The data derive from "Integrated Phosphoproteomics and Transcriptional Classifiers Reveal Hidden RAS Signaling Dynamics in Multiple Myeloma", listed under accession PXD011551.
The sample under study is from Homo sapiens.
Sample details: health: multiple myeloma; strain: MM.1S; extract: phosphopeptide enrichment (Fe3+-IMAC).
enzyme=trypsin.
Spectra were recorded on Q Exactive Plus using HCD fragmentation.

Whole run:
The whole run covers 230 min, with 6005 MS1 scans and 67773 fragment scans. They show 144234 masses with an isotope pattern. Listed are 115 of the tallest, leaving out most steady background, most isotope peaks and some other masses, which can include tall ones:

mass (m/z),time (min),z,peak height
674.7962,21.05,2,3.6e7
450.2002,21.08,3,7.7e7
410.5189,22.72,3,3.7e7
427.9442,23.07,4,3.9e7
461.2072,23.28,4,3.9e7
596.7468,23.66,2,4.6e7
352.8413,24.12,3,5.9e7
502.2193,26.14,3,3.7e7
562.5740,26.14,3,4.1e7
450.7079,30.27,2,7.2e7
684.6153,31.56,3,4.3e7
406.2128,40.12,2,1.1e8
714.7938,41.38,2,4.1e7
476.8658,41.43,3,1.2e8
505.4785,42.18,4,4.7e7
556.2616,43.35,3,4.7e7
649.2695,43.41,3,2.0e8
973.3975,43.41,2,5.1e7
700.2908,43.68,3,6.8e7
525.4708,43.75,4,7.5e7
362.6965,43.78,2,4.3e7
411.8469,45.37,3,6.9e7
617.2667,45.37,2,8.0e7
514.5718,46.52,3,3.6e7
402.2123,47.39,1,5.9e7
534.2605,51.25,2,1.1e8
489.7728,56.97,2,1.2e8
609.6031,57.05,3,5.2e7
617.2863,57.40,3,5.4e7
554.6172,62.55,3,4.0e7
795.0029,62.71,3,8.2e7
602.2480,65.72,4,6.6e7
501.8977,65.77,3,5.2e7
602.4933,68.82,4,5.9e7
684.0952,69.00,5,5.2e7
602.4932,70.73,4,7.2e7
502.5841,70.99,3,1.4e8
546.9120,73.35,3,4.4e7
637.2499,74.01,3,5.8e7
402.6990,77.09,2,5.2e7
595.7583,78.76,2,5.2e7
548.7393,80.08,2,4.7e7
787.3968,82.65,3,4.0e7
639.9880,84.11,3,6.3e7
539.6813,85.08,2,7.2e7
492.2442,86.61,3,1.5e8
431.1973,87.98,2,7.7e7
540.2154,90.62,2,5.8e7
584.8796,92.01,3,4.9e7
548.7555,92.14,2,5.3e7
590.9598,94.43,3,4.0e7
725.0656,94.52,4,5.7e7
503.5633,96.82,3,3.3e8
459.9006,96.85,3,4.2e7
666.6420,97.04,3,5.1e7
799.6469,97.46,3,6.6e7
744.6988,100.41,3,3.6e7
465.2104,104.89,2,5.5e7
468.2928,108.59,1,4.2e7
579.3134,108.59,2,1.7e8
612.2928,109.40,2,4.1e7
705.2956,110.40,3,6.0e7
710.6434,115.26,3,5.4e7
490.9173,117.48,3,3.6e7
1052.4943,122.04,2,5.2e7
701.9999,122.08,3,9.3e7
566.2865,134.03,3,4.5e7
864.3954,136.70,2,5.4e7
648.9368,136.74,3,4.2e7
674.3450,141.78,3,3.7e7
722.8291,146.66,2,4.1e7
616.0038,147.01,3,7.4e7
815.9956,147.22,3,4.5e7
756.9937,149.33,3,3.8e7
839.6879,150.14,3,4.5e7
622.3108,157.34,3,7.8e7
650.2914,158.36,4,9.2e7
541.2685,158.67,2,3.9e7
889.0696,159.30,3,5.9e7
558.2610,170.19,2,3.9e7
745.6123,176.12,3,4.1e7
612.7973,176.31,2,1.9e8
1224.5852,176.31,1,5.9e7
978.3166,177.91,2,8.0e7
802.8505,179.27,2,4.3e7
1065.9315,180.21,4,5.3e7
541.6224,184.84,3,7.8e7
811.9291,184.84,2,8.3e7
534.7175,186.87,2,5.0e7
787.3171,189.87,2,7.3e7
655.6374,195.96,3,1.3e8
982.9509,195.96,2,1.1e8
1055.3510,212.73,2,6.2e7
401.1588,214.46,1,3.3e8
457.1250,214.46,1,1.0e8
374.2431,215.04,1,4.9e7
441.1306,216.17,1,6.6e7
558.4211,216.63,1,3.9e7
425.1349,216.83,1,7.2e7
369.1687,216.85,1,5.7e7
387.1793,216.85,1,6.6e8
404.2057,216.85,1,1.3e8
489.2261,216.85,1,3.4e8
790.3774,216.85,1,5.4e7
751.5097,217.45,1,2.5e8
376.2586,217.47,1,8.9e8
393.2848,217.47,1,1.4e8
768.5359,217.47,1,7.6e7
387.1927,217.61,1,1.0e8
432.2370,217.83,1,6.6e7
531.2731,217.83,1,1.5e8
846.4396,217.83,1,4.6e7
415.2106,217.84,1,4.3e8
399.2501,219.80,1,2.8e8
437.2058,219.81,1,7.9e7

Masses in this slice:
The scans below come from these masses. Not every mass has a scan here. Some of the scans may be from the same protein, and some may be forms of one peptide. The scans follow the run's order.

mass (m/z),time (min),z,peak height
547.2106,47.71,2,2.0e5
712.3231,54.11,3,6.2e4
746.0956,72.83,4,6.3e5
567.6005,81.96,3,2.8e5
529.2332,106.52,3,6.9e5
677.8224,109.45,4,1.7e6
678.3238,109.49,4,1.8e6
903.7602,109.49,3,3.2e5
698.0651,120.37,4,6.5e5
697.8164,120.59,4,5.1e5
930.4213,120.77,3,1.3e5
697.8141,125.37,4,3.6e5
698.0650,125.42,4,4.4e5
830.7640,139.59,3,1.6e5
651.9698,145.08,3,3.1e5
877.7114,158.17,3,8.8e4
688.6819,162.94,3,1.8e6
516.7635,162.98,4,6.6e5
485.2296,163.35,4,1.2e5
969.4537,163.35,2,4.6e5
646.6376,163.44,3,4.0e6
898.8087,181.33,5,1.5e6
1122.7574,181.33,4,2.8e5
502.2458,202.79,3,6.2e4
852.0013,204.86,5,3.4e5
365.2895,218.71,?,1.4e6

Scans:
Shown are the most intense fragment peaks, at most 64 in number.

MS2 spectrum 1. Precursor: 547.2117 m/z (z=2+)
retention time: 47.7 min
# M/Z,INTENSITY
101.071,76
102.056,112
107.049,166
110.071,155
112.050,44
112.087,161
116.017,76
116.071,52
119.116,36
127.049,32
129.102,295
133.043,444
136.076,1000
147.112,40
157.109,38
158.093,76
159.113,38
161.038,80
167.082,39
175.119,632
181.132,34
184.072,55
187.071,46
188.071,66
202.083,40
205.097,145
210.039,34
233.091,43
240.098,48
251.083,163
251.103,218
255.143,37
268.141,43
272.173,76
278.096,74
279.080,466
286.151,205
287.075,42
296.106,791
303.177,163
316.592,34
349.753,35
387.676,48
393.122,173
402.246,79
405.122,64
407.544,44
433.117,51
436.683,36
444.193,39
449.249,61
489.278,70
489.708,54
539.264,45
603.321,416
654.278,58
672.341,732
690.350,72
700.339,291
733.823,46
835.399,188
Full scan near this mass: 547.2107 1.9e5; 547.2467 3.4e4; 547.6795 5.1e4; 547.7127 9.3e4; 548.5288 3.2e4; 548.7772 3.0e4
Peak identities: 175.12 y1 +R, 303.18 y2 +Q, 402.25 y3 +V, 489.28 y4 +S, 603.32 y6 +GG, 157.11 y1-H2O, 158.09 y1-NH3, 286.15 y2-NH3, 672.34 y7-H3PO4, 835.40 y8-H3PO4, 393.12 b3-H3PO4, 133.04 a1, 296.11 a2, 184.07 int GGS-H2O, 202.08 int GGS, 101.07 imm. Q, 112.09 imm. R-NH3, 136.08 imm. Y
Best match: C[+57.0215]YS[+79.9663]GGSVQR
Estimated confidence: firm
Alternatives: -
Source protein: Protein FAM53B (FAM53B, Q14153)

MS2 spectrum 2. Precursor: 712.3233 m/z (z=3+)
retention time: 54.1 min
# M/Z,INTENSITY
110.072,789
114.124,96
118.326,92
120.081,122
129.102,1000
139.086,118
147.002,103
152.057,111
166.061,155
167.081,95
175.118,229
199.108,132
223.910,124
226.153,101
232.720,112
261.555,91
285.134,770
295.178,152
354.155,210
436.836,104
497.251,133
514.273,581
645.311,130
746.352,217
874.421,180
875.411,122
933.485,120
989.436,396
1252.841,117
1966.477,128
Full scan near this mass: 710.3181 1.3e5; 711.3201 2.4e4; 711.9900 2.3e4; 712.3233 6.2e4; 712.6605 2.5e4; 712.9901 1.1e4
Peak identities: 175.12 y1 +R, 514.27 y4 +PQN, 645.31 y5 +M, 746.35 y6 +T, 874.42 y7 +Q, 989.44 y8 +D, 285.13 b2 +FH, 497.25 y4-NH3, 354.16 b3-H3PO4, 226.15 int PK, 110.07 imm. H, 120.08 imm. F
Best match: FHS[+79.9663]PKKNPEDQTMPQNR as its M+1 isotope
Estimated confidence: firm
Alternatives: -
Source protein: Serine protease FAM111A (FAM111A, Q96PZ2)

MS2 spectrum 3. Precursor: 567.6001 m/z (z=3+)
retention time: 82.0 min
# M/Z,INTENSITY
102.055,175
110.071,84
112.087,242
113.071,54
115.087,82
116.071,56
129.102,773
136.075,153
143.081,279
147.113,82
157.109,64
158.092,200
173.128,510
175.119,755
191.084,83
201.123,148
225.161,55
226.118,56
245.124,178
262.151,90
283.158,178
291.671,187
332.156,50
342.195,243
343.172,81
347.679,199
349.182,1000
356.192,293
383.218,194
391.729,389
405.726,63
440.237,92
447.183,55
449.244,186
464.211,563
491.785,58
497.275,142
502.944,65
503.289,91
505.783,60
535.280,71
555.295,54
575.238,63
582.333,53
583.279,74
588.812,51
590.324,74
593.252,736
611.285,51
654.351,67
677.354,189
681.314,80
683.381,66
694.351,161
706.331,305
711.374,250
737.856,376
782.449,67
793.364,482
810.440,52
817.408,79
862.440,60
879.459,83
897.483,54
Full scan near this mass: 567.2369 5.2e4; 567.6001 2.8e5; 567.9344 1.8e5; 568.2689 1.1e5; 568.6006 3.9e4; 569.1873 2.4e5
Peak identities: 175.12 y1 +R, 262.15 y2 +S, 349.18 y3 +S, 464.21 y4 +D, 593.25 y5 +E, 706.33 y6 +L, 793.36 y7 +S, 157.11 y1-H2O, 158.09 y1-NH3, 245.12 y2-NH3, 332.16 y3-NH3, 447.18 y4-NH3, 575.24 y5-H2O, 681.31 y12-H3PO4++, 737.86 y13-H3PO4++, 225.16 b2-NH3, 582.33 b5-H3PO4, 291.67 b5-H3PO4++, 711.37 b6-H3PO4, 356.19 b6-H3PO4++, 810.44 b7-H3PO4, 405.73 b7-H3PO4++, 897.48 b8-H3PO4, 449.24 b8-H3PO4++, 505.78 b9-H3PO4++, 173.13 int SL-CO, 201.12 int SL, 102.06 imm. E, 112.09 imm. R-NH3
Best match: KIS[+79.9663]RDEVSLEDSSR
Estimated confidence: firm
Alternatives: -
Source protein: Stromal interaction molecule 2 (STIM2, Q9P246)

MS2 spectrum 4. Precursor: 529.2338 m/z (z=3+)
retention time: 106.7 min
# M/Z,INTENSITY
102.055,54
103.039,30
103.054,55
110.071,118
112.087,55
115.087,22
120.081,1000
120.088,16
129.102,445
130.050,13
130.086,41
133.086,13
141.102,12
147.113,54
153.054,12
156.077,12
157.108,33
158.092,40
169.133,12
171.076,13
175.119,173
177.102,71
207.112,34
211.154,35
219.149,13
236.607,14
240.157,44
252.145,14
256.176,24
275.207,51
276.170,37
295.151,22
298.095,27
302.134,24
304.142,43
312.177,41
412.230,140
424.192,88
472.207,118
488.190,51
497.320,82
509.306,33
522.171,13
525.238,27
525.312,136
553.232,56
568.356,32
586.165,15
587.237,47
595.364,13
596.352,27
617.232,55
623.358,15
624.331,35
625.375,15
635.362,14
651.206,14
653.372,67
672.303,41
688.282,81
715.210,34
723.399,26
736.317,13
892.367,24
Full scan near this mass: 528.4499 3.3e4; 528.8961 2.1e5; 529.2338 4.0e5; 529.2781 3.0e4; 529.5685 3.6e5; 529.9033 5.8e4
Peak identities: 175.12 y1 +R, 312.18 y2 +H, 472.21 y3 +C[+57.0215], 236.61 y3++, 587.24 y4 +D, 688.28 y5 +T, 892.37 y7 +GF, 256.18 b2 +RV, 157.11 y1-H2O, 158.09 y1-NH3, 295.15 y2-NH3, 120.08 b2-NH3++, 412.23 b4-H3PO4, 525.31 b5-H3PO4, 596.35 b6-H3PO4, 653.37 b7-H3PO4, 298.10 int C[+57.0215]H, 110.07 imm. H, 112.09 imm. R-NH3
Best match: RVSS[+79.9663]LAGFTDC[+57.0215]HR
Estimated confidence: tentative
Alternatives: RVS[+79.9663]SLAGFTDC[+57.0215]HR (speculative)
Too few site-determining ions to place the modification firmly.
Source protein: Transient receptor potential cation channel subfamily M member 7 (TRPM7, Q96QT4)

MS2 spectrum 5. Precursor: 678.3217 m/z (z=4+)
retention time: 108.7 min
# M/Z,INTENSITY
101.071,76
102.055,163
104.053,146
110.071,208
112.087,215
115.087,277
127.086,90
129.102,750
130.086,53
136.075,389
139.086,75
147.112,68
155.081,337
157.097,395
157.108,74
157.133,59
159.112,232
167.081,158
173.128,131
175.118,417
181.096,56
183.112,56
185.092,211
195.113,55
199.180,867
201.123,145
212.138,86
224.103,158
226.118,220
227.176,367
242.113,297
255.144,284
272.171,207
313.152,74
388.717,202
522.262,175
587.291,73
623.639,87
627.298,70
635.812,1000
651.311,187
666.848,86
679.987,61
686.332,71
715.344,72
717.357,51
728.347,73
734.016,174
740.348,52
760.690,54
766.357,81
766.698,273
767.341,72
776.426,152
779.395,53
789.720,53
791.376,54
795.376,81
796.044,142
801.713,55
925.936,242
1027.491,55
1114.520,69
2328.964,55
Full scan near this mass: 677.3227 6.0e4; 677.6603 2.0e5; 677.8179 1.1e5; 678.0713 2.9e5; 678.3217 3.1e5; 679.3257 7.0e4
Peak identities: 175.12 y1 +R, 272.17 y2 +P, 522.26 y4 +SY, 651.31 y5 +E, 587.29 y10++, 635.81 y11++ +P, 227.18 b2 +II, 157.11 y1-H2O, 255.14 y2-NH3, 627.30 y11-NH3++, 199.18 a2, 224.10 int SPG-H2O, 242.11 int SPG, 102.06 imm. E, 112.09 imm. R-NH3, 136.08 imm. Y
Best match: IISPGSSTPSSTRS[+79.9663]PPPGRDESYPR as its M+2 isotope
Estimated confidence: speculative
Alternatives: IIS[+79.9663]PGSSTPSSTRSPPPGRDESYPR as its M+2 isotope (speculative); IISPGSST[+79.9663]PSSTRSPPPGRDESYPR as its M+2 isotope (speculative); IISPGSS[+79.9663]TPSSTRSPPPGRDESYPR as its M+2 isotope (speculative)
Too few site-determining ions to place the modification firmly.
Source protein: Regulation of nuclear pre-mRNA domain-containing protein 2 (RPRD2, Q5VT52), if the peptide is right

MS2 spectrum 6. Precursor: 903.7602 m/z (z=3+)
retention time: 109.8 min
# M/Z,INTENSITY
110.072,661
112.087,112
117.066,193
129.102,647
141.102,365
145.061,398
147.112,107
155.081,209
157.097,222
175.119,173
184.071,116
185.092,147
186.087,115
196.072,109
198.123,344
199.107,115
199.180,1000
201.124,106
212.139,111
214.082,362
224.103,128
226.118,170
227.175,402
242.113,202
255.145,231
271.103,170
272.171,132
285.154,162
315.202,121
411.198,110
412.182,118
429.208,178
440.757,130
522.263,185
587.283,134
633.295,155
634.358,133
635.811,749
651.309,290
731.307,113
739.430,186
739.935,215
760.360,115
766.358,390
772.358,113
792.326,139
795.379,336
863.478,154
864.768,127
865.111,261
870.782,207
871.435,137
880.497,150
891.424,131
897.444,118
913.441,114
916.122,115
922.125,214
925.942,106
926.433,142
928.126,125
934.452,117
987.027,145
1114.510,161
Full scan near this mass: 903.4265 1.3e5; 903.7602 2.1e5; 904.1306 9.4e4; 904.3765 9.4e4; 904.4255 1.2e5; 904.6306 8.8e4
Peak identities: 175.12 y1 +R, 272.17 y2 +P, 522.26 y4 +SY, 651.31 y5 +E, 587.28 y10++, 635.81 y11++ +P, 227.18 b2 +II, 255.15 y2-NH3, 633.30 y5-H2O, 934.45 y17-H3PO4++, 199.18 a2, 224.10 int SPG-H2O, 242.11 int SPG, 112.09 imm. R-NH3
Best match: IISPGSSTPSSTRS[+79.9663]PPPGRDESYPR as its M+1 isotope
Estimated confidence: fair
Alternatives: IISPGSSTPS[+79.9663]STRSPPPGRDESYPR as its M+1 isotope (speculative); IISPGSSTPSS[+79.9663]TRSPPPGRDESYPR as its M+1 isotope (speculative)
Too few site-determining ions to place the modification firmly.
Source protein: Regulation of nuclear pre-mRNA domain-containing protein 2 (RPRD2, Q5VT52), if the peptide is right

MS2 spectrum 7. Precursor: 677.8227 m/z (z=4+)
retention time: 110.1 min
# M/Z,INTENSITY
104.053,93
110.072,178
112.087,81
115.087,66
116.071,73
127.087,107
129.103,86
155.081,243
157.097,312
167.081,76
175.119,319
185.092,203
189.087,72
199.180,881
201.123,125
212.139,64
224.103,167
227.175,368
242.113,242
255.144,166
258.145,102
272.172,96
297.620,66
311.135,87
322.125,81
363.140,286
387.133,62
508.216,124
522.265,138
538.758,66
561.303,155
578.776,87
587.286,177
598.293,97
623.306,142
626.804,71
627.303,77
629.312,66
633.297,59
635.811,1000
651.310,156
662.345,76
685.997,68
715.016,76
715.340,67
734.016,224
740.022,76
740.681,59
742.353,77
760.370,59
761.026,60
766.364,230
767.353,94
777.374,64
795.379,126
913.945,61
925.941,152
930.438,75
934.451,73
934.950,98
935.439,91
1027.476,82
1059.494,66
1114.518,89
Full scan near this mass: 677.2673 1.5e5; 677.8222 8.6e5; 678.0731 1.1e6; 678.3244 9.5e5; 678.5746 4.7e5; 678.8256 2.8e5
Peak identities: 175.12 y1 +R, 272.17 y2 +P, 522.27 y4 +SY, 651.31 y5 +E, 538.76 y9++, 587.29 y10++ +P, 635.81 y11++ +P, 227.18 b2 +II, 255.14 y2-NH3, 633.30 y5-H2O, 1059.49 y9-NH3, 578.78 y10-NH3++, 626.80 y11-H2O++, 627.30 y11-NH3++, 934.45 y17-H3PO4++, 199.18 a2, 127.09 int PG-CO, 155.08 int PG, 157.10 int SP-CO, 167.08 int SP-H2O, 185.09 int SP, 189.09 int ST, 201.12 int IS, 224.10 int SPG-H2O, 242.11 int SPG, 112.09 imm. R-NH3, 934.95 y17-H3PO4++ isotope
Best match: IISPGSSTPSSTRS[+79.9663]PPPGRDESYPR
Estimated confidence: tentative
Alternatives: IISPGSSTPS[+79.9663]STRSPPPGRDESYPR (speculative); IISPGSSTPSS[+79.9663]TRSPPPGRDESYPR (speculative); IISPGSST[+79.9663]PSSTRSPPPGRDESYPR (speculative)
Too few site-determining ions to place the modification firmly.
Source protein: Regulation of nuclear pre-mRNA domain-containing protein 2 (RPRD2, Q5VT52), if the peptide is right

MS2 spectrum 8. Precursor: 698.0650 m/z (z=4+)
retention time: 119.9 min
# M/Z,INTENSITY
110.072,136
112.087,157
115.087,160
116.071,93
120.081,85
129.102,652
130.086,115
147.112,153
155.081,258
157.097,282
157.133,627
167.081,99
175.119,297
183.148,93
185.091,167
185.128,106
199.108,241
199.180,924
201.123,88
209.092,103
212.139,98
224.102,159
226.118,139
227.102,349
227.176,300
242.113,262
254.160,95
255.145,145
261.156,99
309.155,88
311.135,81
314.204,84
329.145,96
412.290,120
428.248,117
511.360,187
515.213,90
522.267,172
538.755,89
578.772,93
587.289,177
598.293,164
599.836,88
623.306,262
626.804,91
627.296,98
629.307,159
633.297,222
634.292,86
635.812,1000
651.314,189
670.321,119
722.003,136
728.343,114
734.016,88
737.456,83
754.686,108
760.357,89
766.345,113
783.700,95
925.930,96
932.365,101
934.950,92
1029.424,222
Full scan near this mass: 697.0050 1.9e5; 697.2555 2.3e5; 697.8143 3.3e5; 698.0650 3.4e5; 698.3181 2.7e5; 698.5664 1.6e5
Peak identities: 175.12 y1 +R, 522.27 y4 +SYP, 651.31 y5 +E, 766.35 y6 +D, 538.76 y9++ +PGR, 587.29 y10++ +P, 635.81 y11++ +P, 227.18 b2 +II, 314.20 b3 +S, 254.16 y2-H2O, 255.15 y2-NH3, 633.30 y5-H2O, 634.29 y5-NH3, 578.77 y10-NH3++, 626.80 y11-H2O++, 627.30 y11-NH3++, 670.32 y12-H3PO4++, 925.93 y16-H2O++, 199.18 a2, 224.10 int SPG-H2O, 242.11 int SPG, 329.15 int SPGS, 112.09 imm. R-NH3
Best match: IISPGSST[+79.9663]PSSTRS[+79.9663]PPPGRDESYPR as its M+1 isotope
Estimated confidence: speculative
Alternatives: IISPGS[+79.9663]STPSSTRS[+79.9663]PPPGRDESYPR as its M+1 isotope (speculative); IISPGSS[+79.9663]TPSSTRS[+79.9663]PPPGRDESYPR as its M+1 isotope (speculative); IIS[+79.9663]PGSSTPSSTRS[+79.9663]PPPGRDESYPR as its M+1 isotope (speculative)
Too few site-determining ions to place the modification firmly.
Source protein: Regulation of nuclear pre-mRNA domain-containing protein 2 (RPRD2, Q5VT52), if the peptide is right

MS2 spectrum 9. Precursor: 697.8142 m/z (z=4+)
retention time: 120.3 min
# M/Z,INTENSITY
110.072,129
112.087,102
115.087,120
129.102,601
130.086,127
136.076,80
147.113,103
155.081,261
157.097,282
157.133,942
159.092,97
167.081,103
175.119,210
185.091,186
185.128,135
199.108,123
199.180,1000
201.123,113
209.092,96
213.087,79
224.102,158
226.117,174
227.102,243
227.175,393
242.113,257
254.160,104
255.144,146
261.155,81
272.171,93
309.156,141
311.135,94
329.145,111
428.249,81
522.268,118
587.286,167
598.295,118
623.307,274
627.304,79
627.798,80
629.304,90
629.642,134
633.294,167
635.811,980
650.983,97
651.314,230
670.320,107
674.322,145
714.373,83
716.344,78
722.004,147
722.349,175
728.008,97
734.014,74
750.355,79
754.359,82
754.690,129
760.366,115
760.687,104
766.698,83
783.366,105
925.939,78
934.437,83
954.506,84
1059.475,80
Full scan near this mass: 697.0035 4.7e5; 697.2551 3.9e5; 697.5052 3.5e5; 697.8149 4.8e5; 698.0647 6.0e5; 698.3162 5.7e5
Peak identities: 175.12 y1 +R, 272.17 y2 +P, 522.27 y4 +SY, 651.31 y5 +E, 587.29 y10++, 635.81 y11++ +P, 227.18 b2 +II, 254.16 y2-H2O, 255.14 y2-NH3, 633.29 y5-H2O, 1059.48 y9-NH3, 627.30 y11-NH3++, 670.32 y12-H3PO4++, 199.18 a2, 224.10 int PGS-H2O, 242.11 int PGS, 329.15 int PGSS, 112.09 imm. R-NH3, 136.08 imm. Y
Best match: IIS[+79.9663]PGSSTPSSTRS[+79.9663]PPPGRDESYPR
Estimated confidence: speculative
Alternatives: IISPGSST[+79.9663]PSSTRS[+79.9663]PPPGRDESYPR (speculative); IISPGS[+79.9663]STPSSTRS[+79.9663]PPPGRDESYPR (speculative); IISPGSS[+79.9663]TPSSTRS[+79.9663]PPPGRDESYPR (speculative)
Too few site-determining ions to place the modification firmly.
Source protein: Regulation of nuclear pre-mRNA domain-containing protein 2 (RPRD2, Q5VT52), if the peptide is right

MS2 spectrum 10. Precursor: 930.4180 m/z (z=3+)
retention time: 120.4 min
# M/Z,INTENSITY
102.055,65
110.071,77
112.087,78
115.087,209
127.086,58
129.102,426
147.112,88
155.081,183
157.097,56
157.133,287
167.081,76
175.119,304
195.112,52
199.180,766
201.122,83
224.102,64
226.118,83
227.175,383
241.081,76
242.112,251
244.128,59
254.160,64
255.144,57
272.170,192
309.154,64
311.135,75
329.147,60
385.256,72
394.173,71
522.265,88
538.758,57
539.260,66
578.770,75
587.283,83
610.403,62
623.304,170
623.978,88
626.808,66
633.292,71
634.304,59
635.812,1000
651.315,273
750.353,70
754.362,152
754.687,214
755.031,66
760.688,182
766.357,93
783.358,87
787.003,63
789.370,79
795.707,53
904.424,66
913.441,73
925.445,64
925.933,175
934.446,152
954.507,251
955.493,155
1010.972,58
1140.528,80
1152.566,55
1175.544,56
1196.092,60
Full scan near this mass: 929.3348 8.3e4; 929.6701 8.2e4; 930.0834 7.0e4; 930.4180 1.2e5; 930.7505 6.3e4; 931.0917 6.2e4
Peak identities: 175.12 y1 +R, 272.17 y2 +P, 522.27 y4 +SY, 651.32 y5 +E, 538.76 y9++, 587.28 y10++ +P, 635.81 y11++ +P, 227.18 b2 +II, 394.17 b3 +S[+79.9663], 254.16 y2-H2O, 255.14 y2-NH3, 633.29 y5-H2O, 904.42 y7-H2O, 578.77 y10-NH3++, 626.81 y11-H2O++, 934.45 y17-H3PO4++, 199.18 a2, 127.09 int PG-CO, 155.08 int PG, 195.11 int PP, 224.10 int PGS-H2O, 242.11 int PGS, 329.15 int PGSS, 102.06 imm. E, 112.09 imm. R-NH3, 539.26 y9++ isotope
Best match: IIS[+79.9663]PGSSTPSSTRS[+79.9663]PPPGRDESYPR as its M+1 isotope
Estimated confidence: tentative
Alternatives: IIS[+79.9663]PGSSTPS[+79.9663]STRSPPPGRDESYPR as its M+1 isotope (speculative); IIS[+79.9663]PGSSTPSS[+79.9663]TRSPPPGRDESYPR as its M+1 isotope (speculative)
Too few site-determining ions to place the modification firmly.
Source protein: Regulation of nuclear pre-mRNA domain-containing protein 2 (RPRD2, Q5VT52), if the peptide is right

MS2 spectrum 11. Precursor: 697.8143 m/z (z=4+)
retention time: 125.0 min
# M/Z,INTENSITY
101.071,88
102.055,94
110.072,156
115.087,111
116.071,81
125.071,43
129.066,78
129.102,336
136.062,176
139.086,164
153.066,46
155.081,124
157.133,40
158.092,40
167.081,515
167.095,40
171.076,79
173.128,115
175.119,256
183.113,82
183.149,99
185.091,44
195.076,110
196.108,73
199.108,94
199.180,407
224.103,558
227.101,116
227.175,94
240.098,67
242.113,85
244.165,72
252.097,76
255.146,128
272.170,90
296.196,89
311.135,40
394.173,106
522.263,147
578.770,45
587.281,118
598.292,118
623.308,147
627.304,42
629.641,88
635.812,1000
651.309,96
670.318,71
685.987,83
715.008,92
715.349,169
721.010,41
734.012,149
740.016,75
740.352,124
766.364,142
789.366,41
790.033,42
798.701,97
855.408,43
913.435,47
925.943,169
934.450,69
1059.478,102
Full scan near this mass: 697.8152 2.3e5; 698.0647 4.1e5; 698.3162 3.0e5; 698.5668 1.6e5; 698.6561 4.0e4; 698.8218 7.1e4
Peak identities: 175.12 y1 +R, 272.17 y2 +P, 522.26 y4 +SY, 651.31 y5 +E, 587.28 y10++, 635.81 y11++ +P, 227.18 b2 +II, 394.17 b3 +S[+79.9663], 158.09 y1-NH3, 255.15 y2-NH3, 1059.48 y9-NH3, 578.77 y10-NH3++, 627.30 y11-NH3++, 670.32 y12-H3PO4++, 934.45 y17-H3PO4++, 296.20 b3-H3PO4, 199.18 a2, 224.10 int PGS-H2O, 242.11 int PGS, 102.06 imm. E
Best match: IIS[+79.9663]PGSSTPSSTRS[+79.9663]PPPGRDESYPR
Estimated confidence: fair
Alternatives: -
Source protein: Regulation of nuclear pre-mRNA domain-containing protein 2 (RPRD2, Q5VT52), if the peptide is right

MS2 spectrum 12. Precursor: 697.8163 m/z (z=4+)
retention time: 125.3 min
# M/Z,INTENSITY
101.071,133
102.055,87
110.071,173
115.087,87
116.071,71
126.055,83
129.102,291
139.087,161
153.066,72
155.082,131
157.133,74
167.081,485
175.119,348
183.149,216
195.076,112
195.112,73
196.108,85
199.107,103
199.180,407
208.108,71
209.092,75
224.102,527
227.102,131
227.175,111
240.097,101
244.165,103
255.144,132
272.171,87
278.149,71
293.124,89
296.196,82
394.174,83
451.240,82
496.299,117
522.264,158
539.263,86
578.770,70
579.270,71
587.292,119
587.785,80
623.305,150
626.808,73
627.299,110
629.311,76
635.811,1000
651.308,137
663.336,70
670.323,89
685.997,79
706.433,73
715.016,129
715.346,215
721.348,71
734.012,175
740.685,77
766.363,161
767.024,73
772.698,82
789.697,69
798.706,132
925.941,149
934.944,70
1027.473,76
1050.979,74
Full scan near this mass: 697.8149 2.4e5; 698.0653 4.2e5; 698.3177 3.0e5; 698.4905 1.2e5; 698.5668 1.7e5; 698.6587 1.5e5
Peak identities: 175.12 y1 +R, 272.17 y2 +P, 522.26 y4 +SY, 651.31 y5 +E, 635.81 y11++, 227.18 b2 +II, 394.17 b3 +S[+79.9663], 255.14 y2-NH3, 578.77 y10-NH3++, 626.81 y11-H2O++, 627.30 y11-NH3++, 670.32 y12-H3PO4++, 296.20 b3-H3PO4, 199.18 a2, 102.06 imm. E, 579.27 y10-NH3++ isotope
Best match: IIS[+79.9663]PGSSTPSSTRS[+79.9663]PPPGRDESYPR
Estimated confidence: fair
Alternatives: -
Source protein: Regulation of nuclear pre-mRNA domain-containing protein 2 (RPRD2, Q5VT52), if the peptide is right

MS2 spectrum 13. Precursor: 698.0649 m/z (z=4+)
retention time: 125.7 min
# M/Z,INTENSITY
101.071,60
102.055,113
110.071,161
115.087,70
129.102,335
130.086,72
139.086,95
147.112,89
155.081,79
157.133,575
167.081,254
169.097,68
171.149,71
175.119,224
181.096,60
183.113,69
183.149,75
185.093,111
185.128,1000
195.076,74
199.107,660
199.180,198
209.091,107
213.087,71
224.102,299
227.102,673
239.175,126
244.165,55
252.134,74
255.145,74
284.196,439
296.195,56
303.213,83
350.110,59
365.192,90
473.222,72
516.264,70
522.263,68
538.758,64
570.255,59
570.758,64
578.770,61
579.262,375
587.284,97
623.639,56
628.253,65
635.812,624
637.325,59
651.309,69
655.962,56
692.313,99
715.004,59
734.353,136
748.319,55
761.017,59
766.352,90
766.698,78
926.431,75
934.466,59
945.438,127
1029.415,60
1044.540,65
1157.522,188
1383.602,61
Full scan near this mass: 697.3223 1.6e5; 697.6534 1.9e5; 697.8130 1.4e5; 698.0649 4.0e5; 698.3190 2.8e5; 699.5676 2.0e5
Peak identities: 175.12 y1 +R, 522.26 y4 +SYP, 651.31 y5 +E, 538.76 y9++, 587.28 y10++ +P, 635.81 y11++ +P, 655.96 y17+++, 255.15 y2-NH3, 748.32 y6-H2O, 578.77 y10-NH3++, 296.20 b3-H3PO4, 199.18 a2, 102.06 imm. E
Best match: IIS[+79.9663]PGSSTPSSTRS[+79.9663]PPPGRDESYPR as its M+1 isotope
Estimated confidence: speculative
Alternatives: IIS[+79.9663]PGSSTPS[+79.9663]STRSPPPGRDESYPR as its M+1 isotope (speculative); IIS[+79.9663]PGSST[+79.9663]PSSTRSPPPGRDESYPR as its M+1 isotope (speculative); IIS[+79.9663]PGSSTPSS[+79.9663]TRSPPPGRDESYPR as its M+1 isotope (speculative)
Too few site-determining ions to place the modification firmly.
Source protein: Regulation of nuclear pre-mRNA domain-containing protein 2 (RPRD2, Q5VT52), if the peptide is right

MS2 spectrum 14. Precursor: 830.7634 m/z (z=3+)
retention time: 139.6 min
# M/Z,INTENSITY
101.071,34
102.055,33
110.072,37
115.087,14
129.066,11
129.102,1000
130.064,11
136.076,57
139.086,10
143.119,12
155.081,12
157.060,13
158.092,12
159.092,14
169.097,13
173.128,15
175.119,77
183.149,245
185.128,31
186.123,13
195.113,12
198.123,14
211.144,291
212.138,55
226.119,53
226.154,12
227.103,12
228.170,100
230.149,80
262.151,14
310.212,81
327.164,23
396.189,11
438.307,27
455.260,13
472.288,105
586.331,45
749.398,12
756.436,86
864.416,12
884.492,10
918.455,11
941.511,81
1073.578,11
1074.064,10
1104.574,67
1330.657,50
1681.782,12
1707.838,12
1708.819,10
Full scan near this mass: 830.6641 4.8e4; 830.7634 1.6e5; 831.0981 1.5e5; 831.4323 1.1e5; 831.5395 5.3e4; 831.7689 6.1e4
Peak identities: 175.12 y1 +R, 262.15 y2 +S, 472.29 y4 +PI, 586.33 y5 +N, 756.44 y7 +GI, 884.49 y8 +Q, 941.51 y9 +G, 1104.57 y10 +Y, 1330.66 y12 +PE, 230.15 b2 +TK, 158.09 y1-NH3, 455.26 y4-NH3, 212.14 b2-H2O, 310.21 int PIV, 327.16 int PQT, 438.31 int KPIV, 101.07 imm. Q, 102.06 imm. E, 136.08 imm. Y
Best match: TKPIVKPQTS[+79.9663]PEYGQGINPISR
Estimated confidence: fair
Alternatives: TKPIVKPQT[+79.9663]SPEYGQGINPISR (speculative)
Too few site-determining ions to place the modification firmly.
Source protein: Double-stranded RNA-binding protein Staufen homolog 1 (STAU1, O95793)

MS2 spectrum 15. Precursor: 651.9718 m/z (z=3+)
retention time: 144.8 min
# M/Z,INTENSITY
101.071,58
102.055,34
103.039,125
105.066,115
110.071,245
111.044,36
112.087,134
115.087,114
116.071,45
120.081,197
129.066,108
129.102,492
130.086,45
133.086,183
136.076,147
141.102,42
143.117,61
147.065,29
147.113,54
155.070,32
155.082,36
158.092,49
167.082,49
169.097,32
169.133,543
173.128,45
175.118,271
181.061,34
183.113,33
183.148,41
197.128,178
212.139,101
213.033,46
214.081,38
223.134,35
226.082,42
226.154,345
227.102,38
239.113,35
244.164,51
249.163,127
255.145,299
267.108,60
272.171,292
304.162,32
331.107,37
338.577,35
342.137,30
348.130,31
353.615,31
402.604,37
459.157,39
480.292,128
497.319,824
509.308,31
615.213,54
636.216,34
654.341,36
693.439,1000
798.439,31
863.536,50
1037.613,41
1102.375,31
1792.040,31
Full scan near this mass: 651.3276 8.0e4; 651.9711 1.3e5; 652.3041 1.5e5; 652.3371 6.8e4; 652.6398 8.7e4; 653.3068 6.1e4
Peak identities: 175.12 y1 +R, 272.17 y2 +P, 497.32 y4 +PK, 249.16 y4++, 693.44 y6 +PV, 1037.61 y10, 158.09 y1-NH3, 255.15 y2-NH3, 480.29 y4-NH3, 169.13 int PV-CO, 197.13 int PV, 226.15 int PK, 101.07 imm. Q, 112.09 imm. R-NH3
Best match: S[+79.9663]C[+57.0215]SM[+15.9949]NQLSSGIPVPKPR
Estimated confidence: fair
Alternatives: SC[+57.0215]S[+79.9663]M[+15.9949]NQLSSGIPVPKPR (speculative)
Too few site-determining ions to place the modification firmly.
Source protein: Stromal interaction molecule 2 (STIM2, Q9P246)

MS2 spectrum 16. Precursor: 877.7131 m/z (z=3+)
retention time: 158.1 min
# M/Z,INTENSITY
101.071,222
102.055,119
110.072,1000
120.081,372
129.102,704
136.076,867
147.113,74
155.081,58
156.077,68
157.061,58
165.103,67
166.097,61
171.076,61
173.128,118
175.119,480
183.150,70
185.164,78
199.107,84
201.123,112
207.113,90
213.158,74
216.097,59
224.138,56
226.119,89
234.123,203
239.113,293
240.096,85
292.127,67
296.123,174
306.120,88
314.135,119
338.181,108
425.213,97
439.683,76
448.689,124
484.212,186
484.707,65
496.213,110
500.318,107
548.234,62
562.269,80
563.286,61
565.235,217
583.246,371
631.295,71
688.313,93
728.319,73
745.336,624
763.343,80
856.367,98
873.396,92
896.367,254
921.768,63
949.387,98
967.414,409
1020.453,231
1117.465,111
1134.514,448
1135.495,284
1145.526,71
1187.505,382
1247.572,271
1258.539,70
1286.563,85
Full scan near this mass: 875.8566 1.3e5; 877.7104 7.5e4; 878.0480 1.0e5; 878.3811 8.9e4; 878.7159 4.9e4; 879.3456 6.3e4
Peak identities: 175.12 y1 +R, 338.18 y2 +Y, 425.21 y3 +S, 562.27 y4 +H, 239.11 b2 +HT, 496.21 b4 +EQ, 583.25 b5 +S, 292.13 b5++, 896.37 b8 +PTD, 448.69 b8++, 967.41 b9 +A, 484.21 b9++, 1187.51 b11 +YG, 1286.56 b12 +V, 631.30 y5-H3PO4, 688.31 y6-H3PO4, 745.34 y7-H3PO4, 873.40 y8-H3PO4, 1020.45 y9-H3PO4, 1134.51 y10-H3PO4, 1247.57 y11-H3PO4, 240.10 b4-NH3++, 565.24 b5-H2O, 763.34 b7-H2O, 439.68 b8-H2O++, 949.39 b9-H2O, 185.16 int VI-CO, 199.11 int PT, 213.16 int VI, 216.10 int QS, 296.12 int PTD-H2O, 314.14 int PTD, 548.23 int PTDAY, 101.07 imm. Q, 102.06 imm. E, 110.07 imm. H, 120.08 imm. F, 136.08 imm. Y
Best match: HTEQSPTDAYGVINFQGGS[+79.9663]HSYR
Estimated confidence: firm
Alternatives: -
Source protein: Transient receptor potential cation channel subfamily M member 7 (TRPM7, Q96QT4)

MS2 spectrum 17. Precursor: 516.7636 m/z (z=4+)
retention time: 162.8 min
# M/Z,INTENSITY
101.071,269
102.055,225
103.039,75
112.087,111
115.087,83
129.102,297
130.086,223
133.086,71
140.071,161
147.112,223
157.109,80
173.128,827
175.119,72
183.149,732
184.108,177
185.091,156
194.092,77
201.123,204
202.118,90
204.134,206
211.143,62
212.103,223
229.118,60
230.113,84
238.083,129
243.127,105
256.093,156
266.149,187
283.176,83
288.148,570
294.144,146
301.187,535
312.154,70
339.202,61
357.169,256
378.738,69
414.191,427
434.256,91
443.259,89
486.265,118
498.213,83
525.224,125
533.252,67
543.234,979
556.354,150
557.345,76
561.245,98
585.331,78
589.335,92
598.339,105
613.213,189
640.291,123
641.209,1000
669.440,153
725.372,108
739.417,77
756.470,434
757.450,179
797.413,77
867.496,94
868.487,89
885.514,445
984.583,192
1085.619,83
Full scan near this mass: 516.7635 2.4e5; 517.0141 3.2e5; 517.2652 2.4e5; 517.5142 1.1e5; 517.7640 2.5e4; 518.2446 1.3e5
Peak identities: 147.11 y1 +K, 204.13 y2 +G, 301.19 y3 +P, 556.35 y5 +RV, 669.44 y6 +I, 756.47 y7 +S, 378.74 y7++, 885.51 y8 +E, 443.26 y8++, 984.58 y9 +V, 1085.62 y10 +T, 288.15 b2 +RM, 641.21 b5 +S[+79.9663]GE, 129.10 y1-H2O, 130.09 y1-NH3, 283.18 y3-H2O, 867.50 y8-H2O, 868.49 y8-NH3, 434.26 y8-H2O++, 598.34 y11-H2O++, 357.17 b3-H3PO4, 414.19 b4-H3PO4, 543.23 b5-H3PO4, 640.29 b6-H3PO4, 613.21 a5, 173.13 int TV-CO, 183.15 int PI-CO, 201.12 int TV, 202.12 int QT-CO, 211.14 int PI, 212.10 int QT-H2O, 229.12 int VE, 230.11 int QT, 339.20 int PIQ, 486.27 int ESIR, 101.07 imm. Q, 102.06 imm. E, 112.09 imm. R-NH3
Best match: RMS[+79.9663]GEPIQTVESIRVPGK
Estimated confidence: firm
Alternatives: -
Source protein: Regulation of nuclear pre-mRNA domain-containing protein 2 (RPRD2, Q5VT52)

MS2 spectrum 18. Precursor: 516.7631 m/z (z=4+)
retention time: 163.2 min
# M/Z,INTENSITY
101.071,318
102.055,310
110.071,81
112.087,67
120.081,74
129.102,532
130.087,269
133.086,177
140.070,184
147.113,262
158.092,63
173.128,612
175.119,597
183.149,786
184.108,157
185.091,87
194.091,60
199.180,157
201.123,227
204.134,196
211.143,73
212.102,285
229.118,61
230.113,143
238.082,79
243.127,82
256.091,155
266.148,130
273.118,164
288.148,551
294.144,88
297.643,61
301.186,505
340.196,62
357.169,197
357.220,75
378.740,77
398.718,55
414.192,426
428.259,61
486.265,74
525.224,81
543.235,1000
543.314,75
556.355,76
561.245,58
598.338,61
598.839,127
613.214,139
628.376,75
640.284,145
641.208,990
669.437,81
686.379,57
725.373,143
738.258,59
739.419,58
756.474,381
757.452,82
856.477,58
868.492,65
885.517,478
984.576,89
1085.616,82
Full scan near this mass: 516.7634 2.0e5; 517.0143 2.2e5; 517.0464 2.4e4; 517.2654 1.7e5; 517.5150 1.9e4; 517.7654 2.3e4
Same precursor as scan 17 and at about the same time. Shared peaks include scan 17's y3, y5, y6, y7, y7++, y8, y9 and y10.
Peak identities: 147.11 y1 +K, 204.13 y2 +G, 301.19 y3 +P, 556.36 y5 +RV, 669.44 y6 +I, 756.47 y7 +S, 378.74 y7++, 885.52 y8 +E, 984.58 y9 +V, 1085.62 y10 +T, 543.31 y10++, 288.15 b2 +RM, 641.21 b5 +S[+79.9663]GE, 738.26 b6 +P, 129.10 y1-H2O, 130.09 y1-NH3, 868.49 y8-NH3, 598.34 y11-H2O++, 598.84 y11-NH3++, 357.17 b3-H3PO4, 414.19 b4-H3PO4, 543.24 b5-H3PO4, 640.28 b6-H3PO4, 613.21 a5, 173.13 int TV-CO, 183.15 int PI-CO, 201.12 int TV, 211.14 int PI, 212.10 int QT-H2O, 229.12 int VE, 230.11 int QT, 486.27 int ESIR, 101.07 imm. Q, 102.06 imm. E, 112.09 imm. R-NH3
Best match: RMS[+79.9663]GEPIQTVESIRVPGK
Estimated confidence: firm
Alternatives: -
Source protein: Regulation of nuclear pre-mRNA domain-containing protein 2 (RPRD2, Q5VT52)

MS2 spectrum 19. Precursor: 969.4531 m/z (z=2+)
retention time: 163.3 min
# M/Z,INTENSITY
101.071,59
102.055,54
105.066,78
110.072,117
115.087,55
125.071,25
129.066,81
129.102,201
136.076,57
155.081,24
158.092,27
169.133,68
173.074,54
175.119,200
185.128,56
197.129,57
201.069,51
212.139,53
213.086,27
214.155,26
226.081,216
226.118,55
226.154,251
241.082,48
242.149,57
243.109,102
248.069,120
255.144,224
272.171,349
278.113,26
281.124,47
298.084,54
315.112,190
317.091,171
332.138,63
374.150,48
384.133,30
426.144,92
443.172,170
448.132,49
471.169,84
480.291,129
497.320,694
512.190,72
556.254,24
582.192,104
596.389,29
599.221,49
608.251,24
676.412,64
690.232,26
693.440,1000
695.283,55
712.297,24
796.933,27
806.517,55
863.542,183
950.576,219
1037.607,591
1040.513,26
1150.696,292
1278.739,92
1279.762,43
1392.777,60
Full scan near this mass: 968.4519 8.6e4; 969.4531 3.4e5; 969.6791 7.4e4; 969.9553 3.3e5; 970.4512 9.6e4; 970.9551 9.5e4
Peak identities: 175.12 y1 +R, 272.17 y2 +P, 497.32 y4 +PK, 596.39 y5 +V, 693.44 y6 +P, 806.52 y7 +I, 863.54 y8 +G, 950.58 y9 +S, 1037.61 y10 +S, 1150.70 y11 +L, 1278.74 y12 +Q, 1392.78 y13 +N, 248.07 b2 +SC[+57.0215], 158.09 y1-NH3, 255.14 y2-NH3, 480.29 y4-NH3, 676.41 y6-NH3, 796.93 y15-H3PO4++, 317.09 b3-H3PO4, 448.13 b4-H3PO4, 690.23 b6-H3PO4, 169.13 int PV-CO, 197.13 int PV, 214.16 int QL-CO, 226.15 int PK, 242.15 int QL, 243.11 int NQ, 374.15 int MNQ, 101.07 imm. Q
Best match: SC[+57.0215]S[+79.9663]MNQLSSGIPVPKPR
Estimated confidence: firm
Alternatives: -
Source protein: Stromal interaction molecule 2 (STIM2, Q9P246)

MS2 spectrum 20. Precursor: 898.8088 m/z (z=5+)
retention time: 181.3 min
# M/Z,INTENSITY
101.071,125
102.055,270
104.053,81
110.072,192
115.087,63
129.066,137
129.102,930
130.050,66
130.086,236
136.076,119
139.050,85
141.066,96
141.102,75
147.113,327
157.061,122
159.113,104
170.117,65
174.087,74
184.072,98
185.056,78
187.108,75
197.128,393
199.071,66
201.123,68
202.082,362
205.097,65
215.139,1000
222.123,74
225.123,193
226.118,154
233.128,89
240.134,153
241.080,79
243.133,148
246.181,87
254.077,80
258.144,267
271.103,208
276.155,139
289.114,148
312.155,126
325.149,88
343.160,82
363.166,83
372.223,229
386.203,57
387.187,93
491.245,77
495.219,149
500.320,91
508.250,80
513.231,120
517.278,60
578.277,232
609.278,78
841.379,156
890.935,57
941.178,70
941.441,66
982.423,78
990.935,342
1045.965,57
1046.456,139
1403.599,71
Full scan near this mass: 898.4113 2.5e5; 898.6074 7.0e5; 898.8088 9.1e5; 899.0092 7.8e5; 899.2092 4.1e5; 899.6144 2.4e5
Peak identities: 147.11 y1 +K, 276.16 y2 +E, 491.25 y4 +SQ, 578.28 y5 +S, 841.38 y15++, 990.94 y18++ +PSD, 243.13 b2 +EL, 129.10 y1-H2O, 130.09 y1-NH3, 258.14 y2-H2O, 386.20 y3-H2O, 387.19 y3-NH3, 982.42 y18-NH3++, 1045.97 y19-H2O++, 1046.46 y19-NH3++, 225.12 b2-H2O, 312.16 b3-H2O, 513.23 b5-H2O, 102.06 a1, 215.14 a2, 159.11 int SV-CO, 174.09 int SN-CO, 184.07 int SN-H2O, 187.11 int SV, 201.12 int LS, 202.08 int SN, 205.10 int FG, 226.12 int QP, 271.10 int SNS-H2O, 289.11 int SNS, 508.25 int STYR, 517.28 int PYKQ, 101.07 imm. Q, 104.05 imm. M, 136.08 imm. Y
Best match: ELSNSVSTYRPFGLGSES[+79.9663]PYKQPSDGMERPSSLMDSSQEK as its M+2 isotope
Estimated confidence: speculative
Alternatives: ELS[+79.9663]NSVSTYRPFGLGSESPYKQPSDGMERPSSLMDSSQEK as its M+2 isotope (speculative); ELSNS[+79.9663]VSTYRPFGLGSESPYKQPSDGMERPSSLMDSSQEK as its M+2 isotope (speculative); ELSNSVS[+79.9663]TYRPFGLGSESPYKQPSDGMERPSSLMDSSQEK as its M+2 isotope (speculative)
Too few site-determining ions to place the modification firmly.
Source protein: Regulation of nuclear pre-mRNA domain-containing protein 2 (RPRD2, Q5VT52), if the peptide is right

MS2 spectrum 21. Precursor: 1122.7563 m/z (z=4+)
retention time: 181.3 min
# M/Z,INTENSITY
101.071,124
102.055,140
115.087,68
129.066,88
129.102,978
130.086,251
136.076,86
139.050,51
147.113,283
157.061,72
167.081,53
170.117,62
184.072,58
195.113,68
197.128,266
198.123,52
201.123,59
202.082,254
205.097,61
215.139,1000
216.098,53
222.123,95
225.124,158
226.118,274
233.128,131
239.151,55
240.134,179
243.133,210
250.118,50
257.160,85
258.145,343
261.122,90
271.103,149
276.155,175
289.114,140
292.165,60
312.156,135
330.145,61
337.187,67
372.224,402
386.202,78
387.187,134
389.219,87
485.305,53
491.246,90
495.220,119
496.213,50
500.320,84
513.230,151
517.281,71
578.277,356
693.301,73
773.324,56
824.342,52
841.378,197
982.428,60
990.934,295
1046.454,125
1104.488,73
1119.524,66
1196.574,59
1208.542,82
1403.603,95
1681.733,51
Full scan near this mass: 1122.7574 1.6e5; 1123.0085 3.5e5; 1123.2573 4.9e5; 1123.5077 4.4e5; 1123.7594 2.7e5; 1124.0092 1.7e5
Peak identities: 147.11 y1 +K, 276.16 y2 +E, 491.25 y4 +SQ, 578.28 y5 +S, 693.30 y6 +D, 824.34 y7 +M, 1208.54 y11, 841.38 y15++, 990.93 y18++ +PSD, 243.13 b2 +EL, 129.10 y1-H2O, 130.09 y1-NH3, 258.15 y2-H2O, 386.20 y3-H2O, 387.19 y3-NH3, 982.43 y18-NH3++, 1046.45 y19-NH3++, 225.12 b2-H2O, 312.16 b3-H2O, 513.23 b5-H2O, 102.06 a1, 215.14 a2, 184.07 int SN-H2O, 198.12 int QP-CO, 201.12 int LS, 202.08 int SN, 205.10 int FG, 216.10 int SQ, 226.12 int QP, 233.13 int PY-CO, 257.16 int KQ, 261.12 int PY, 271.10 int SNS-H2O, 289.11 int SNS, 292.17 int YK, 389.22 int PYK, 101.07 imm. Q, 136.08 imm. Y
Best match: ELSNSVSTYRPFGLGSES[+79.9663]PYKQPSDGMERPSSLMDSSQEK
Estimated confidence: speculative
Alternatives: ELS[+79.9663]NSVSTYRPFGLGSESPYKQPSDGMERPSSLMDSSQEK (speculative); ELSNS[+79.9663]VSTYRPFGLGSESPYKQPSDGMERPSSLMDSSQEK (speculative); ELSNSVS[+79.9663]TYRPFGLGSESPYKQPSDGMERPSSLMDSSQEK (speculative)
Too few site-determining ions to place the modification firmly.
Source protein: Regulation of nuclear pre-mRNA domain-containing protein 2 (RPRD2, Q5VT52), if the peptide is right

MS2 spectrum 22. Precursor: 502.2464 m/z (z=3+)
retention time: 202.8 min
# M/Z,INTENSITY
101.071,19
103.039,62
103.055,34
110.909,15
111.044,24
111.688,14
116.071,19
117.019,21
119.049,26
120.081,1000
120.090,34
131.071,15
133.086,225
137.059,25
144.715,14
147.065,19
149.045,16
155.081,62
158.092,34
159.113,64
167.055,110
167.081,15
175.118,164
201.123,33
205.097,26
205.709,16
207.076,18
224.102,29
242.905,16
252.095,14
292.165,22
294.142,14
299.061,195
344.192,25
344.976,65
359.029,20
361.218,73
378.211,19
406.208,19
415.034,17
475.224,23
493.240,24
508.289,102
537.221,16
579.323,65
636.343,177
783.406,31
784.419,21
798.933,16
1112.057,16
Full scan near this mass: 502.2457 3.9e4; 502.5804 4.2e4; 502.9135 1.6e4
Peak identities: 175.12 y1 +R, 361.22 y3 +SV, 508.29 y4 +F, 579.32 y5 +A, 636.34 y6 +G, 783.41 y7 +F, 201.12 b2 +LS, 158.09 y1-NH3, 344.19 y3-NH3, 155.08 int PG, 205.10 int FG, 120.08 imm. F
Best match: LSSS[+79.9663]PGLFGAFSVR
Estimated confidence: fair
Alternatives: LSS[+79.9663]SPGLFGAFSVR (speculative)
Too few site-determining ions to place the modification firmly.
Source protein: Regulation of nuclear pre-mRNA domain-containing protein 2 (RPRD2, Q5VT52)

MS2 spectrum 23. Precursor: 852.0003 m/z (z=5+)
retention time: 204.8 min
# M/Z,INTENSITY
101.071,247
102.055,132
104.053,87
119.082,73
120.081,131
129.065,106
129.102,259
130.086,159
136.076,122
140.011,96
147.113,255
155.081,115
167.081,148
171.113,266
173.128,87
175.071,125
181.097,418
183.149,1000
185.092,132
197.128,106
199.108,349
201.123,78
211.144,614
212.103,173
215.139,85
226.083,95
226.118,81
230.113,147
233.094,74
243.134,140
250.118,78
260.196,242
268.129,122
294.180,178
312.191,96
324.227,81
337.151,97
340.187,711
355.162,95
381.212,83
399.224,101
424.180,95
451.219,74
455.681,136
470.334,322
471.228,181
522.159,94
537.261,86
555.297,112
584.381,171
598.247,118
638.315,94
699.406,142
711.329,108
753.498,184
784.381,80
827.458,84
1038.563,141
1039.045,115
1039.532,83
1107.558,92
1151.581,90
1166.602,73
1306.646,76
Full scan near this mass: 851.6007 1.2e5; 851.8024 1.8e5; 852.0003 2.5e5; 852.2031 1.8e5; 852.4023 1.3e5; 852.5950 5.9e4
Peak identities: 147.11 y1 +K, 260.20 y2 +L, 470.33 y4 +PL, 584.38 y5 +N, 699.41 y6 +D, 827.46 y7 +Q, 555.30 y10++ +PGQ, 1166.60 y11 +G, 175.07 b2 +SS, 129.10 y1-H2O, 130.09 y1-NH3, 522.16 b5-H2O, 101.07 imm. Q, 102.06 imm. E, 104.05 imm. M
Best match: SSS[+79.9663]PTSSLTQPIEMPTLSSS[+79.9663]PTEERPTVGPGQQDNPLLK as its M+2 isotope
Estimated confidence: speculative
Alternatives: SSS[+79.9663]PTSS[+79.9663]LTQPIEMPTLSSSPTEERPTVGPGQQDNPLLK as its M+2 isotope (speculative); SSS[+79.9663]PT[+79.9663]SSLTQPIEMPTLSSSPTEERPTVGPGQQDNPLLK as its M+2 isotope (speculative); SSS[+79.9663]PTSSLT[+79.9663]QPIEMPTLSSSPTEERPTVGPGQQDNPLLK as its M+2 isotope (speculative)
Too few site-determining ions to place the modification firmly.
Source protein: Lysine-specific demethylase 3B (KDM3B, Q7LBC6), if the peptide is right

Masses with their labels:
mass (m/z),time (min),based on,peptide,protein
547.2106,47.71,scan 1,C[+57.0215]YS[+79.9663]GGSVQR,FAM53B
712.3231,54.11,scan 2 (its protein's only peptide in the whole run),FHS[+79.9663]PKKNPEDQTMPQNR as its M+1 isotope,FAM111A (rests on one peptide)
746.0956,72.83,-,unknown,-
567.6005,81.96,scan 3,KIS[+79.9663]RDEVSLEDSSR,STIM2
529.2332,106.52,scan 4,RVSS[+79.9663]LAGFTDC[+57.0215]HR (site uncertain),TRPM7
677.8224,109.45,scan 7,IISPGSSTPSSTRS[+79.9663]PPPGRDESYPR (only a guess),"RPRD2, if the peptide is right"
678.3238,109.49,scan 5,IISPGSSTPSSTRS[+79.9663]PPPGRDESYPR as its M+2 isotope (only a guess),"RPRD2, if the peptide is right"
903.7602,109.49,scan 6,IISPGSSTPSSTRS[+79.9663]PPPGRDESYPR as its M+1 isotope (uncertain),"RPRD2, if the peptide is right"
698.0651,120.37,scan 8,IISPGSST[+79.9663]PSSTRS[+79.9663]PPPGRDESYPR as its M+1 isotope (only a guess),"RPRD2, if the peptide is right"
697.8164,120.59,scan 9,IIS[+79.9663]PGSSTPSSTRS[+79.9663]PPPGRDESYPR (only a guess),"RPRD2, if the peptide is right"
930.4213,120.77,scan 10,IIS[+79.9663]PGSSTPSSTRS[+79.9663]PPPGRDESYPR as its M+1 isotope (uncertain),"RPRD2, if the peptide is right"
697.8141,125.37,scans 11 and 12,IIS[+79.9663]PGSSTPSSTRS[+79.9663]PPPGRDESYPR (uncertain),"RPRD2, if the peptide is right"
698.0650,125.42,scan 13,IIS[+79.9663]PGSSTPSSTRS[+79.9663]PPPGRDESYPR as its M+1 isotope (only a guess),"RPRD2, if the peptide is right"
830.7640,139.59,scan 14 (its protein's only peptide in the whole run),TKPIVKPQTS[+79.9663]PEYGQGINPISR (site uncertain),STAU1 (rests on one peptide)
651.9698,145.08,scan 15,S[+79.9663]C[+57.0215]SM[+15.9949]NQLSSGIPVPKPR (site uncertain),STIM2
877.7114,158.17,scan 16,HTEQSPTDAYGVINFQGGS[+79.9663]HSYR,TRPM7
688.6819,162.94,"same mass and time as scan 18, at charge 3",RMS[+79.9663]GEPIQTVESIRVPGK,RPRD2
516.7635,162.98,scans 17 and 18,RMS[+79.9663]GEPIQTVESIRVPGK,RPRD2
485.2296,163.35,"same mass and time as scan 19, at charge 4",SC[+57.0215]S[+79.9663]MNQLSSGIPVPKPR,STIM2
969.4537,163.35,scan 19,SC[+57.0215]S[+79.9663]MNQLSSGIPVPKPR,STIM2
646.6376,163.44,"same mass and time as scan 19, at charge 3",SC[+57.0215]S[+79.9663]MNQLSSGIPVPKPR,STIM2
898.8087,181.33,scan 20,ELSNSVSTYRPFGLGSES[+79.9663]PYKQPSDGMERPSSLMDSSQEK as its M+2 isotope (only a guess),"RPRD2, if the peptide is right"
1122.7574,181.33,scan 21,ELSNSVSTYRPFGLGSES[+79.9663]PYKQPSDGMERPSSLMDSSQEK (only a guess),"RPRD2, if the peptide is right"
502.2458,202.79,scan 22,LSSS[+79.9663]PGLFGAFSVR (site uncertain),RPRD2
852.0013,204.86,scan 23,SSS[+79.9663]PTSSLTQPIEMPTLSSS[+79.9663]PTEERPTVGPGQQDNPLLK as its M+2 isotope (only a guess),"KDM3B, if the peptide is right"
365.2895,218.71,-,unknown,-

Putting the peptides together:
- Scans 3, 15 and 19: 2 peptides of Stromal interaction molecule 2 (STIM2, Q9P246). These scans cover residues 624-637 and 678-694 of its 746 residues.
- Scans 4 and 16: 2 peptides of Transient receptor potential cation channel subfamily M member 7 (TRPM7, Q96QT4). These scans cover residues 83-105 and 1474-1486 of its 1865 residues.
- Scans 17, 18 and 22: 2 peptides of Regulation of nuclear pre-mRNA domain-containing protein 2 (RPRD2, Q5VT52). These scans cover residues 906-919 and 1097-1114 of its 1461 residues. Scans 5, 6, 7, 8, 9, 10, 11, 12, 13, 20 and 21 may belong here too.